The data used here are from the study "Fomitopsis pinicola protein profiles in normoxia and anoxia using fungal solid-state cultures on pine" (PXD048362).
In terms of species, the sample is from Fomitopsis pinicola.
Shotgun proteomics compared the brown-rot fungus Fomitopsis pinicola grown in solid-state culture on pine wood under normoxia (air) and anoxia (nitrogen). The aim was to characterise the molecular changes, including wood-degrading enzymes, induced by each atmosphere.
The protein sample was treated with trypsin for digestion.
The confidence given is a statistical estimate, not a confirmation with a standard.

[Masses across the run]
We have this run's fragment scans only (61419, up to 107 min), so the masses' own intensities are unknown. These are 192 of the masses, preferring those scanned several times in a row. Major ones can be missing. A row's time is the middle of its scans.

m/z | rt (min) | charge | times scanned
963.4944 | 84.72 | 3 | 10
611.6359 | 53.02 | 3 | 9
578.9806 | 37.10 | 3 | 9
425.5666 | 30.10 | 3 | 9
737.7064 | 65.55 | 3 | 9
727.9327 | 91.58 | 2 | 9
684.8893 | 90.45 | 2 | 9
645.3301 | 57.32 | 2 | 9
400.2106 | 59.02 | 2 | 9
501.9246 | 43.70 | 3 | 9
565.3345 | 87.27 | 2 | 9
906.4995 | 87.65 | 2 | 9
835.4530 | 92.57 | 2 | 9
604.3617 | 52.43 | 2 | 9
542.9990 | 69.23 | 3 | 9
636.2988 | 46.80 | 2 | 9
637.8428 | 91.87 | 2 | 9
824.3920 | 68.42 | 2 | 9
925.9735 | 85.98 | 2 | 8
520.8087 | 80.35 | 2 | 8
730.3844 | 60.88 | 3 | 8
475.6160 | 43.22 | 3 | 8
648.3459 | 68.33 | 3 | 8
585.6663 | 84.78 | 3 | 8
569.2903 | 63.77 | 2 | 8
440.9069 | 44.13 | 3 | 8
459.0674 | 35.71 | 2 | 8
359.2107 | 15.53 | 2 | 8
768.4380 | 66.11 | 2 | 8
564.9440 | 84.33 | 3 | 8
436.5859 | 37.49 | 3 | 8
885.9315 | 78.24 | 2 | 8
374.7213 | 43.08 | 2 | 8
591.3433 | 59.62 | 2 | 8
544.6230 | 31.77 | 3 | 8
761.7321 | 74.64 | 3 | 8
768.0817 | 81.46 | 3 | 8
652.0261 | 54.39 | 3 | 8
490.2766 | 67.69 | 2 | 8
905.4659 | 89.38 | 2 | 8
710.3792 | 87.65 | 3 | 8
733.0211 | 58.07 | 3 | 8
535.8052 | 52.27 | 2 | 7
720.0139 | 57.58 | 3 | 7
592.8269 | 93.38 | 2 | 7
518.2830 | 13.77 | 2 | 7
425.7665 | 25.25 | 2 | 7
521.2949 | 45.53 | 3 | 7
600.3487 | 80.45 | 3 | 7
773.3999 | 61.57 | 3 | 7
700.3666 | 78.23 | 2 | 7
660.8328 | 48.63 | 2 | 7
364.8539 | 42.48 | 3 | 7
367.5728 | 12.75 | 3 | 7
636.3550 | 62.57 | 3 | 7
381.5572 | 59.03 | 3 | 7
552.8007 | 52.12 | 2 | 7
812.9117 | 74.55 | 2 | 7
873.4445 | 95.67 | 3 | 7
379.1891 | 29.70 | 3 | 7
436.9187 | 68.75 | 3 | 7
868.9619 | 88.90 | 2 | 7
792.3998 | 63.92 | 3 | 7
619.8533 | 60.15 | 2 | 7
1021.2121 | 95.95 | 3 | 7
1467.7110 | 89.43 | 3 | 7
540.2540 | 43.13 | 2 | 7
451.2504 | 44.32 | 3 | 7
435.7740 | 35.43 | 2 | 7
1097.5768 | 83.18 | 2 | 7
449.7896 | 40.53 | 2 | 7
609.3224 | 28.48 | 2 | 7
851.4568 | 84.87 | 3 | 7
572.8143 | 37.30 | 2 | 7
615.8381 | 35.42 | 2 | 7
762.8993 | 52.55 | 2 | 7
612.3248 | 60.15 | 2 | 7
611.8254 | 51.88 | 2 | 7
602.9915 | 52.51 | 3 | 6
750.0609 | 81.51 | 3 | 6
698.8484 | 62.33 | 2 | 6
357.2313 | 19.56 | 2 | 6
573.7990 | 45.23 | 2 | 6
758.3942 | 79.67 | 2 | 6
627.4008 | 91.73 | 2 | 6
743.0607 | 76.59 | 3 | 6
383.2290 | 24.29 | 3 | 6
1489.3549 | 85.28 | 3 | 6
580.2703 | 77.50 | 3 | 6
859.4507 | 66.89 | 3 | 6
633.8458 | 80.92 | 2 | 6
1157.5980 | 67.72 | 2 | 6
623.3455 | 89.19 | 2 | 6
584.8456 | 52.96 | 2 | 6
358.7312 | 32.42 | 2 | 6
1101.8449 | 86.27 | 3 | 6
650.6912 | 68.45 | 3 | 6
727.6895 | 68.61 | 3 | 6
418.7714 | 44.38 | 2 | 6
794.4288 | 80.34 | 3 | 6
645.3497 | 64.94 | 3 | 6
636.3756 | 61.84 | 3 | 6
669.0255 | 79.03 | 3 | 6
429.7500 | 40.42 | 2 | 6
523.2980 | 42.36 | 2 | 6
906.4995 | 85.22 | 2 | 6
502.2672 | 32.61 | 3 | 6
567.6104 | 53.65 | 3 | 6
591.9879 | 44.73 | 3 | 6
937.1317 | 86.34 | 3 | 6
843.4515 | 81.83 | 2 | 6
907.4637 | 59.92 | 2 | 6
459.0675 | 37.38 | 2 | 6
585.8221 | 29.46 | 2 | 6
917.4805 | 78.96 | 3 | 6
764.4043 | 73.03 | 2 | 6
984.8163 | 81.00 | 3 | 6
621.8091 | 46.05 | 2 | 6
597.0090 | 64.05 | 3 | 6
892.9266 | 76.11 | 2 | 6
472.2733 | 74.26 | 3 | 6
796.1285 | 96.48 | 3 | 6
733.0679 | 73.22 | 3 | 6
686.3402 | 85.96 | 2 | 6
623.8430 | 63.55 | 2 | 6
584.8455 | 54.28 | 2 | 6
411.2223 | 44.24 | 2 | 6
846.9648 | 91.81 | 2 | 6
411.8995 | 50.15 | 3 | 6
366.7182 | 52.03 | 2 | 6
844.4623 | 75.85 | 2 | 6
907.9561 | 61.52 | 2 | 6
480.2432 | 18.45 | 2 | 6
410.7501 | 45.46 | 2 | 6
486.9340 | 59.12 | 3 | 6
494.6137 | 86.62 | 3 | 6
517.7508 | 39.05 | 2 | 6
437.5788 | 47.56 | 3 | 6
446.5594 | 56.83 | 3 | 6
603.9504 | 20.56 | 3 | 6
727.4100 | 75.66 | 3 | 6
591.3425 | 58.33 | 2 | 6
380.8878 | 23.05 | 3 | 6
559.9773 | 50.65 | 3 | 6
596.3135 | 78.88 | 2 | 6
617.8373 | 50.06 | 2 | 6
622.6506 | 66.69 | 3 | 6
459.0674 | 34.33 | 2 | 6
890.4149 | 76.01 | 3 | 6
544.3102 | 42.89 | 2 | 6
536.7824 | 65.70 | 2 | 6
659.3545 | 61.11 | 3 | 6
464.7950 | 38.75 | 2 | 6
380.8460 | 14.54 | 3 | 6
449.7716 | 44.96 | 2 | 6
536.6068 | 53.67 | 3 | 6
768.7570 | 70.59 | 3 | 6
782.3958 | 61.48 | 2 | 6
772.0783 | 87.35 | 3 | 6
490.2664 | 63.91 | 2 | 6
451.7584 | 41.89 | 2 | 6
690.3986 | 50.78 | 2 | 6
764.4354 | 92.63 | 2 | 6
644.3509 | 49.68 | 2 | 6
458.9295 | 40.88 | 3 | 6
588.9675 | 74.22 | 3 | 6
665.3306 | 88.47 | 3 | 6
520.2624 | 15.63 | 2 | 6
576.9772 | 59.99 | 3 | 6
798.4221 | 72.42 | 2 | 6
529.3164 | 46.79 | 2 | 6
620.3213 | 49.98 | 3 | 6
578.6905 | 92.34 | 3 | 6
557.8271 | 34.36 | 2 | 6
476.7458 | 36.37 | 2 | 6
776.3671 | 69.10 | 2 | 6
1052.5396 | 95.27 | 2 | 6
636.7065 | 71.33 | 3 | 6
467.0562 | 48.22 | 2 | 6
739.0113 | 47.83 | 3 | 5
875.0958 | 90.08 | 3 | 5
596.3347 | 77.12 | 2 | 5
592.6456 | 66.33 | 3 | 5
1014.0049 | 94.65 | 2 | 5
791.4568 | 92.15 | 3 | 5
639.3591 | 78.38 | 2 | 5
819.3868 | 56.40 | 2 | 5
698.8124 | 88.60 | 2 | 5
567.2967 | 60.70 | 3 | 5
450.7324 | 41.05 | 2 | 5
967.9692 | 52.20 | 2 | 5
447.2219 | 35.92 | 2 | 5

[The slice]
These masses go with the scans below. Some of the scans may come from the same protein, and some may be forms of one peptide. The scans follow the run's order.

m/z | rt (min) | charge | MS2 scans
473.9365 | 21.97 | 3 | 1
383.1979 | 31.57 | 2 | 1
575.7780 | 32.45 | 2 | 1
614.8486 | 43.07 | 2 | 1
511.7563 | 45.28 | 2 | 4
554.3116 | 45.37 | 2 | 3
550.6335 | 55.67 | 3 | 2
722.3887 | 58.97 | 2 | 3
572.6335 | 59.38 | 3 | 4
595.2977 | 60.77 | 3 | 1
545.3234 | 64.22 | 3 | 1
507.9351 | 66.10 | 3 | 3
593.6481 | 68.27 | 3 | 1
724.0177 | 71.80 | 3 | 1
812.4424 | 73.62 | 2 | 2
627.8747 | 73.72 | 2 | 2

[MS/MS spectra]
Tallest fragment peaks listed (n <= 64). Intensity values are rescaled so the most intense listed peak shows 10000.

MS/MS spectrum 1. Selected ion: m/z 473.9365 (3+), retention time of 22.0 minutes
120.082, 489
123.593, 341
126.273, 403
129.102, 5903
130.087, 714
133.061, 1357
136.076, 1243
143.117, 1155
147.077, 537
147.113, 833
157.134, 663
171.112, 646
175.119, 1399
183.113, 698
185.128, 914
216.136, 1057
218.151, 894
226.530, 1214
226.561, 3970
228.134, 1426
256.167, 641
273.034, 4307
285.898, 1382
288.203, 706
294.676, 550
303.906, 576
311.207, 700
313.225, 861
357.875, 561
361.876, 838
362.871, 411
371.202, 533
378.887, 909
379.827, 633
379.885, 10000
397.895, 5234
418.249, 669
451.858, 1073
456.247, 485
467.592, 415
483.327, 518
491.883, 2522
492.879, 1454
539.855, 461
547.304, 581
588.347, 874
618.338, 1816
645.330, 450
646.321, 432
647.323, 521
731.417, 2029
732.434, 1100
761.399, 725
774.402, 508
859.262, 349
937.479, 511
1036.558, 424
Suggested sequence: KAIAVYADVRDAK
Match confidence: 90%
Assigned peaks: {"147.113": "y1", "218.151": "y2", "588.347": "y5", "294.676": "y5 2+", "774.402": "y7", "937.479": "y8", "1036.558": "y9", "313.225": "b3", "483.327": "b5", "129.102": "y1-H2O", "130.087": "y1-NH3", "183.113": "b2-NH3", "136.076": "immonium Y"}

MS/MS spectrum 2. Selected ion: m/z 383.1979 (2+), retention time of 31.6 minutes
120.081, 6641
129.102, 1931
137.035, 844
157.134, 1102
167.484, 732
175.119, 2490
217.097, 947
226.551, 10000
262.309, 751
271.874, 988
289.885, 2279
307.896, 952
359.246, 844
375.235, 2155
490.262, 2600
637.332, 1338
Suggested sequence: GAFDSIR
Match confidence: 90%
Assigned peaks: {"175.119": "y1", "375.235": "y3", "490.262": "y4", "637.332": "y5", "120.081": "immonium F"}

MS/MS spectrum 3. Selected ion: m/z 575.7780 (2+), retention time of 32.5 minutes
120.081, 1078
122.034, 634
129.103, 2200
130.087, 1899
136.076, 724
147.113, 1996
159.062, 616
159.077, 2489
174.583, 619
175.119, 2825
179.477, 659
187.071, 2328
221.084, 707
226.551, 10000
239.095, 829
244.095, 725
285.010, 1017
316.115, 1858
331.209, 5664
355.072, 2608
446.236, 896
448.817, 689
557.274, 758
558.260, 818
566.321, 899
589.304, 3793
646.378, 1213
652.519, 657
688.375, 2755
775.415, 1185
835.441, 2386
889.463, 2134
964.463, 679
Suggested sequence: DAEFVSNVNR
Match confidence: 99%
Assigned peaks: {"175.119": "y1", "589.304": "y5", "688.375": "y6", "835.441": "y7", "187.071": "b2", "316.115": "b3", "159.077": "a2", "120.081": "immonium F"}

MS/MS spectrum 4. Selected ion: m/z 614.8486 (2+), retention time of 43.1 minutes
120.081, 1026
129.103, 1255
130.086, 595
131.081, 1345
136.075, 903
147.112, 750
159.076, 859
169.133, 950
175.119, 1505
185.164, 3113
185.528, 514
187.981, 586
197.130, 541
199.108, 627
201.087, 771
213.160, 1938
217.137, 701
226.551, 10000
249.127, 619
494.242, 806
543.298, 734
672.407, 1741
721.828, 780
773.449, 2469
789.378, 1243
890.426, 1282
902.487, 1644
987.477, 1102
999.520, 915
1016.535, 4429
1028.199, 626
Suggested sequence: VLNETGEVLVR
Match confidence: 99%
Assigned peaks: {"175.119": "y1", "672.407": "y6", "773.449": "y7", "902.487": "y8", "1016.535": "y9", "213.160": "b2", "999.520": "y9-NH3", "185.164": "a2"}

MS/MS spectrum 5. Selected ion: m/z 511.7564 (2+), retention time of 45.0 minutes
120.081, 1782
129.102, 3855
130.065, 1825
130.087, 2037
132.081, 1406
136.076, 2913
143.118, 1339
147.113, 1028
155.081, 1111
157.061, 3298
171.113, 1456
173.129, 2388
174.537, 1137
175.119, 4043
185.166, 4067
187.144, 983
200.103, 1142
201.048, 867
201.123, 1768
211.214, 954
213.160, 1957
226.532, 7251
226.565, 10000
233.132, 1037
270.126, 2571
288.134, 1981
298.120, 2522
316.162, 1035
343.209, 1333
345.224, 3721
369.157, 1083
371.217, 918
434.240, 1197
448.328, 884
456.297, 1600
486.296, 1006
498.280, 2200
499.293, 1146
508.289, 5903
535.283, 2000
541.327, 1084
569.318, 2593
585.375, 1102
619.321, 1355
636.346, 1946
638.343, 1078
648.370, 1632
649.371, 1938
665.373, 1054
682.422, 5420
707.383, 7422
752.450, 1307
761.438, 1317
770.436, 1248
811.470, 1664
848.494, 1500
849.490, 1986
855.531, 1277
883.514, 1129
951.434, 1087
Suggested sequence: EWAQYGIR
Match confidence: 99%
Assigned peaks: {"175.119": "y1", "345.224": "y3", "508.289": "y4", "636.346": "y5", "707.383": "y6", "619.321": "y5-NH3", "298.120": "b2-H2O", "369.157": "b3-H2O", "288.134": "a2", "136.076": "immonium Y"}
Probably mixed in: RVNQAISLLTTGTR/3 at m/z 510.63, with b4 498.280, y5 535.283, b5 569.318, y6 648.370

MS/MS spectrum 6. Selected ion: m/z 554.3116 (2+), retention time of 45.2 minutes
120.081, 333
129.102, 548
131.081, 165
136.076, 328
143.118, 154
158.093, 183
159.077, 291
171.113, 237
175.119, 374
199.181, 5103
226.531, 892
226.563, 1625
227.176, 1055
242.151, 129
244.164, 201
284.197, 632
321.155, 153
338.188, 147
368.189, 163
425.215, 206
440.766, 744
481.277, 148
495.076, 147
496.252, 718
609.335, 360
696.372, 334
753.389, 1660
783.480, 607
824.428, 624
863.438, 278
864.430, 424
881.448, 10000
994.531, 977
Suggested sequence: IIGAGSIASYR
Match confidence: 75%
Also possible: ILGAGSIASYR 25%
The I/L forms fit the peaks equally well.
Assigned peaks (top candidate): {"175.119": "y1", "425.215": "y3", "496.252": "y4", "609.335": "y5", "696.372": "y6", "753.389": "y7", "824.428": "y8", "881.448": "y9", "994.531": "y10", "227.176": "b2", "284.197": "b3", "158.093": "y1-NH3", "321.155": "y2-NH3", "368.189": "y7-H2O 2+", "863.438": "y9-H2O", "864.430": "y9-NH3", "481.277": "b6-H2O", "199.181": "a2", "131.081": "AS-CO internal", "143.118": "IG-CO internal", "159.077": "AS internal", "171.113": "IG internal", "242.151": "IGA internal", "136.076": "immonium Y"}

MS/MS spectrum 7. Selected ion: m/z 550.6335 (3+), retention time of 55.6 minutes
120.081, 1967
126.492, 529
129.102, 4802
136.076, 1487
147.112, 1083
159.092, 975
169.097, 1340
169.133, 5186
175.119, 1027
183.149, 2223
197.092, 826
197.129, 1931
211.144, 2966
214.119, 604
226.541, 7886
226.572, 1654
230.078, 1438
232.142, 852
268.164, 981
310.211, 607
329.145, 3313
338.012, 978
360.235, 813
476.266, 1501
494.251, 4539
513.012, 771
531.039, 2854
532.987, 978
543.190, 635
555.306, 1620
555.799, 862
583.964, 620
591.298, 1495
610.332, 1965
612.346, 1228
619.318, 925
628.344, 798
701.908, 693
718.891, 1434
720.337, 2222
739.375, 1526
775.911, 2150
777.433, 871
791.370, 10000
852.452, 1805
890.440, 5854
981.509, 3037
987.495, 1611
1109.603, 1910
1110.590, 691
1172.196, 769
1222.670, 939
Suggested sequence: VNDVIKEIESYGRK
Match confidence: 99%
Assigned peaks: {"147.112": "y1", "360.235": "y3", "610.332": "y5", "739.375": "y6", "852.452": "y7", "981.509": "y8", "1109.603": "y9", "555.306": "y9 2+", "1222.670": "y10", "718.891": "y12 2+", "775.911": "y13 2+", "214.119": "b2", "329.145": "b3", "129.102": "y1-H2O", "197.092": "b2-NH3", "136.076": "immonium Y"}
Probably mixed in: LPVAEDMLGR/2 at m/z 550.79, with y1 175.119, b2 211.144, y2 232.142, b3 310.211, y4 476.266, y6 720.337, y7 791.370, y8 890.440, y9 987.495

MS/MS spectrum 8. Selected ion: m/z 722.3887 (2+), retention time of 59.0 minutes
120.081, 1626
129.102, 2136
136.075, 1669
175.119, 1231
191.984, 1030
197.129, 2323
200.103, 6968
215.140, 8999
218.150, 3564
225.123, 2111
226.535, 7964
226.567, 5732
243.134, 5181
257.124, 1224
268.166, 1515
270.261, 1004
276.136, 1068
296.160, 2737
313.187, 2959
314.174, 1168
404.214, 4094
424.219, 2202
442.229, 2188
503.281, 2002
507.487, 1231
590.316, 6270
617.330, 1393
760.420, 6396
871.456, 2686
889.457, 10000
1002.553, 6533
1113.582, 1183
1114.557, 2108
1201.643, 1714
Suggested sequence: ELAQIEGISVGEAK
Match confidence: 99%
Assigned peaks: {"218.150": "y2", "404.214": "y4", "503.281": "y5", "590.316": "y6", "760.420": "y8", "889.457": "y9", "1002.553": "y10", "1201.643": "y12", "243.134": "b2", "314.174": "b3", "442.229": "b4", "129.102": "y1-H2O", "871.456": "y9-H2O", "1113.582": "y11-NH3", "225.123": "b2-H2O", "296.160": "b3-H2O", "424.219": "b4-H2O", "215.140": "a2", "200.103": "AQ internal", "313.187": "LAQ internal"}

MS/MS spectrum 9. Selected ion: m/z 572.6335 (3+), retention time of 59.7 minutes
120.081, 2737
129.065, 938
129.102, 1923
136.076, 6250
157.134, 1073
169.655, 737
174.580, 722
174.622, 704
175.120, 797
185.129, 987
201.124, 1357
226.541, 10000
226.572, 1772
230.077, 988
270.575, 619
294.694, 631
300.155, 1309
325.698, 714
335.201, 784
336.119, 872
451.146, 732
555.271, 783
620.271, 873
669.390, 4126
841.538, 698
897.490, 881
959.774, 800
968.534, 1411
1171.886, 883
Suggested sequence: DGYDIAIADIPPAKEK
Match confidence: 90%
Assigned peaks: {"669.390": "y6", "335.201": "y6 2+", "897.490": "y8", "968.534": "y9", "336.119": "b3", "451.146": "b4", "129.102": "y1-H2O", "300.155": "DIA internal", "136.076": "immonium Y"}

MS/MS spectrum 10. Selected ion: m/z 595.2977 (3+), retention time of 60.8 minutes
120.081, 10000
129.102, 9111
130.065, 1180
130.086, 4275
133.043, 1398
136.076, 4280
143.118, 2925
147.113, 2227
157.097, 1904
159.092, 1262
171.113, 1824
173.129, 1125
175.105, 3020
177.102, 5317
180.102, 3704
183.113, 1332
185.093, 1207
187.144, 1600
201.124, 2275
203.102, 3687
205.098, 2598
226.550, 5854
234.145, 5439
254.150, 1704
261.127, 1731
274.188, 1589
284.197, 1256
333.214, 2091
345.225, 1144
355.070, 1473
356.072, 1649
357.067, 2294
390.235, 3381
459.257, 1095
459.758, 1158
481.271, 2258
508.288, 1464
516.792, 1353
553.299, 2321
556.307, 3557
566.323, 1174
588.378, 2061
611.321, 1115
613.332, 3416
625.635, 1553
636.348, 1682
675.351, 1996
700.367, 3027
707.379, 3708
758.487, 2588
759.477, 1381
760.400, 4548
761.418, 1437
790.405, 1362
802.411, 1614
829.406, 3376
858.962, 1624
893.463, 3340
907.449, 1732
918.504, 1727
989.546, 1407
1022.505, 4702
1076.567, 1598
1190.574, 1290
Compared with scan 5, the neutral mass is about 761.37 Da heavier. Shared peaks include that scan's y3, y4, y5 and y6.
Suggested sequence: GFTEGAAKEWAQYGIR
Match confidence: 99%
Assigned peaks: {"345.225": "y3", "508.288": "y4", "636.348": "y5", "707.379": "y6", "893.463": "y7", "1022.505": "y8", "611.321": "y10 2+", "675.351": "y12 2+", "205.098": "b2", "177.102": "a2", "120.081": "immonium F", "136.076": "immonium Y", "159.092": "immonium W"}
Probably mixed in: TTIM[Oxidation]KDFVEFYGVSK/3 at m/z 594.30, with y1 147.113, b2 203.102, y2 234.145, y3 333.214, y4 390.235, y5 553.299, y6 700.367, y7 829.406, y10 1190.574

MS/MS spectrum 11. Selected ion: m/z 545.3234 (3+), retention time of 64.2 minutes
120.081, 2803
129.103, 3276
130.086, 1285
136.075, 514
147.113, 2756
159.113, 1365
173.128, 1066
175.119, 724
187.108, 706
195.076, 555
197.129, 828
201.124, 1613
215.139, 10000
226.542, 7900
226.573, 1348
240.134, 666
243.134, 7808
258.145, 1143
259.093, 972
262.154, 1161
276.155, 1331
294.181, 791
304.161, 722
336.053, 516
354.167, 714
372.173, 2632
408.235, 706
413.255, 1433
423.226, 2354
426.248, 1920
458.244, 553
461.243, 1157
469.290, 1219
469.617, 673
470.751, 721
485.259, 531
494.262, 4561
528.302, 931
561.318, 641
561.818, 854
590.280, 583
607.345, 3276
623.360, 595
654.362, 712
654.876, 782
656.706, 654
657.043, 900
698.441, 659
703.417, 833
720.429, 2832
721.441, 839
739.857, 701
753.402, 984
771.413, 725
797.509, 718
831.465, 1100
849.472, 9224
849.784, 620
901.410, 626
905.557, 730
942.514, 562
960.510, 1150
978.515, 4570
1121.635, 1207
Suggested sequence: unidentified
A peptide near this m/z would explain some peaks: LEELIAFEK/2 at m/z 546.30, with y1 147.113, b2 243.134, y2 276.155, b3 372.173, y3 423.226, b4 485.259, y4 494.262, y5 607.345, y6 720.429, y7 849.472, y8 978.515

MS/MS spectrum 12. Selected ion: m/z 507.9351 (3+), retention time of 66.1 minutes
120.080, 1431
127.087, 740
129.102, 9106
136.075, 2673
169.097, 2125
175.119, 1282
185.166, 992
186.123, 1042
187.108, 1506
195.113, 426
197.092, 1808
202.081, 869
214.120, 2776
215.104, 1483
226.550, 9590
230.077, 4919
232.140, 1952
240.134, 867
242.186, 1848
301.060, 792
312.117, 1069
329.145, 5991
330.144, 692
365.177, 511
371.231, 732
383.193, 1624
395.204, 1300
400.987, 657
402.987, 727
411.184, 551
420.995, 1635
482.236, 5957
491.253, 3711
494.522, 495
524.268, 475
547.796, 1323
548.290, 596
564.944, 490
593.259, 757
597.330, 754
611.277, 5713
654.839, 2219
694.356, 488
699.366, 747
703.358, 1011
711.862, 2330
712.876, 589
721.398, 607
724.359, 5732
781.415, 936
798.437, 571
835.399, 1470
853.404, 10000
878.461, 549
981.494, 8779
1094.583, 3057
Against scan 7, the neutral mass is about 128.10 Da lighter. Recurring here: scan 7's b2 and b3. Moved by the same mass: scan 7's y3 to 232.140 (y2 here), y5 to 482.236 (y4 here), y6 to 611.277 (y5 here), y7 to 724.359 (y6 here), y8 to 853.404 (y7 here).
Suggested sequence: VNDVIKEIESYGR
Match confidence: 99%
Assigned peaks: {"175.119": "y1", "232.140": "y2", "395.204": "y3", "482.236": "y4", "611.277": "y5", "724.359": "y6", "853.404": "y7", "981.494": "y8", "491.253": "y8 2+", "1094.583": "y9", "547.796": "y9 2+", "597.330": "y10 2+", "654.839": "y11 2+", "711.862": "y12 2+", "214.120": "b2", "329.145": "b3", "798.437": "b7", "835.399": "y7-H2O", "703.358": "y12-NH3 2+", "197.092": "b2-NH3", "312.117": "b3-NH3", "411.184": "b4-NH3", "524.268": "b5-NH3", "781.415": "b7-NH3", "186.123": "a2", "187.108": "DV-CO internal", "202.081": "ND-CO internal", "215.104": "DV internal", "230.077": "ND internal", "242.186": "IK internal", "371.231": "IKE internal", "136.075": "immonium Y"}

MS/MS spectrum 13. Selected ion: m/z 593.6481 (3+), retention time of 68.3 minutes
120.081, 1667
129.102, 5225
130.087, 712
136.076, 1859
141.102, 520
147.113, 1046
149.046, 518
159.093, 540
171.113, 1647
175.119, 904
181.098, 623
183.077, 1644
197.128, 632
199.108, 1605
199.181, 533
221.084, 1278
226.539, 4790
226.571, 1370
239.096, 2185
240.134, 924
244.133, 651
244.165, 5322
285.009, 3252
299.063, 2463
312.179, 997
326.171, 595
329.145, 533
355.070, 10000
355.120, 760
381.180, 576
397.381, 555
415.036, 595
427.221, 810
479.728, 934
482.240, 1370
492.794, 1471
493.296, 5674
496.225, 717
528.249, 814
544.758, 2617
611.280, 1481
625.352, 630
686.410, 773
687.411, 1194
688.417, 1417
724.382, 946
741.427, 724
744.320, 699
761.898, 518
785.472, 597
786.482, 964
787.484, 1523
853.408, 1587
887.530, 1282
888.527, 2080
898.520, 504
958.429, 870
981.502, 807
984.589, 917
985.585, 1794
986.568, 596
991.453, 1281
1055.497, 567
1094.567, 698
Compared with scan 12, this peptide measures about 257.14 Da heavier. The peaks in common include that scan's y1, y4, y5, y7 and y8.
Suggested sequence: EKVNDVIKEIESYGR
Match confidence: 90%
Assigned peaks: {"175.119": "y1", "482.240": "y4", "611.280": "y5", "853.408": "y7", "981.502": "y8", "240.134": "b2-H2O", "136.076": "immonium Y"}

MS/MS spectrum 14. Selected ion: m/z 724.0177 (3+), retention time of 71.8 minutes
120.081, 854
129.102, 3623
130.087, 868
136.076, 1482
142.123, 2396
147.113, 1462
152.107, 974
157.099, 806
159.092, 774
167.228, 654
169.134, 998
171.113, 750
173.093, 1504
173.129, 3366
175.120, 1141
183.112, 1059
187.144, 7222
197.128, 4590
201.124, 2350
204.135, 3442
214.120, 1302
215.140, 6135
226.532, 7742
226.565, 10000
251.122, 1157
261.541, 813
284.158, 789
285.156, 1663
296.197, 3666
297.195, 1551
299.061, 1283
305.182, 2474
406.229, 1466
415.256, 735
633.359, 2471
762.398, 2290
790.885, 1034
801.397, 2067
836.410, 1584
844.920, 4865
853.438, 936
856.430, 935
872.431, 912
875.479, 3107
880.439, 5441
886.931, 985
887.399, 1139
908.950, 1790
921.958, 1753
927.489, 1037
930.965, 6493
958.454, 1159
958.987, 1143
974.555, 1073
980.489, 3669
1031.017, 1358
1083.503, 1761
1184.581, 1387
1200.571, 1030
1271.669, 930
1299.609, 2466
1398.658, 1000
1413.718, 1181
Suggested sequence: VNAYGPGIVDTPMWEHIDR
Match confidence: 90%
Assigned peaks: {"175.120": "y1", "1083.503": "y8", "1398.658": "y11", "214.120": "b2", "285.156": "b3", "1184.581": "b12", "136.076": "immonium Y", "159.092": "immonium W"}

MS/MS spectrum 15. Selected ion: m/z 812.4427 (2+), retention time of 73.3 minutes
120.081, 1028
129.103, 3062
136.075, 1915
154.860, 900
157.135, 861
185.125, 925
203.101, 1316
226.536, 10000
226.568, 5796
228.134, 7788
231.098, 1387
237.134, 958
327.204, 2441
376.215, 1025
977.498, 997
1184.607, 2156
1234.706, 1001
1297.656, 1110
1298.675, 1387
Suggested sequence: LNVLGLM[Oxidation]NTYIASAK
Match confidence: 90%
Assigned peaks: {"376.215": "y4", "1184.607": "y11", "1297.656": "y12", "228.134": "b2", "327.204": "b3", "129.103": "y1-H2O", "136.075": "immonium Y"}

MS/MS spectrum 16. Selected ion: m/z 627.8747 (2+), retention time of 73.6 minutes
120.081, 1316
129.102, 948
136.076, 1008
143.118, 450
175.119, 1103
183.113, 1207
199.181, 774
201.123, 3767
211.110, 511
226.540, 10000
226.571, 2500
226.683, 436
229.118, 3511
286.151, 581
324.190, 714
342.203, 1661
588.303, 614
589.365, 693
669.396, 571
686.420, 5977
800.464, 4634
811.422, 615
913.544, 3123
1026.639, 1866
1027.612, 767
Suggested sequence: EVLLNPLTISR
Match confidence: 99%
Assigned peaks: {"175.119": "y1", "589.365": "y5", "686.420": "y6", "800.464": "y7", "913.544": "y8", "1026.639": "y9", "229.118": "b2", "342.203": "b3", "669.396": "y6-NH3", "211.110": "b2-H2O", "324.190": "b3-H2O", "201.123": "a2"}

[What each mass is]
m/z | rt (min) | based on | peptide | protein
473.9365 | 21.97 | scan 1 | KAIAVYADVRDAK | NAD-binding protein (S8FWU7)
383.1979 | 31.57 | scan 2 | GAFDSIR | Queuosine 5'-phosphate N-glycosylase/hydrolase (S8FMN4)
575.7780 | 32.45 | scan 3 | DAEFVSNVNR | Uncharacterized protein (S8EQQ7)
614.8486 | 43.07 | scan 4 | VLNETGEVLVR | Queuosine 5'-phosphate N-glycosylase/hydrolase (S8FMN4)
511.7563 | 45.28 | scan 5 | EWAQYGIR | NAD-binding protein (S8FWU7)
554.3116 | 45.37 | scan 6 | IIGAGSIASYR (I or L uncertain) | NAD-binding protein (S8FWU7)
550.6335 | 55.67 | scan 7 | VNDVIKEIESYGRK | NAD-binding protein (S8FWU7)
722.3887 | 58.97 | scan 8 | ELAQIEGISVGEAK | NAD-binding protein (S8FWU7)
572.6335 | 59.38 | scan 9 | DGYDIAIADIPPAKEK | NAD-binding protein (S8FWU7)
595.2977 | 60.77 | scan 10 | GFTEGAAKEWAQYGIR | NAD-binding protein (S8FWU7)
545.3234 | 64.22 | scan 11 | unassigned | -
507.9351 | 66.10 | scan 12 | VNDVIKEIESYGR | NAD-binding protein (S8FWU7)
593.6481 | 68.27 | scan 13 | EKVNDVIKEIESYGR | NAD-binding protein (S8FWU7)
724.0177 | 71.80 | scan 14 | VNAYGPGIVDTPMWEHIDR | NAD-binding protein (S8FWU7)
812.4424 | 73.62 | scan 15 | LNVLGLM[Oxidation]NTYIASAK | NAD-binding protein (S8FWU7)
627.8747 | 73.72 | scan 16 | EVLLNPLTISR | Arp2/3 complex 20 kDa (S8E318)

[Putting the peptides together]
- Scans 1, 5, 6, 7, 8, 9, 10, 12, 13, 14 and 15: 11 peptides of NAD-binding protein (FOMPIDRAFT_158592, S8FWU7, Fomitopsis schrenkii). These scans cover residues 36-77, 123-137, 148-158 and 175-223 of its 270 residues.
- Scans 2 and 4: 2 peptides of Queuosine 5'-phosphate N-glycosylase/hydrolase (FOMPIDRAFT_1160066, S8FMN4, Fomitopsis schrenkii). These scans cover residues 96-102 and 173-183 of its 409 residues.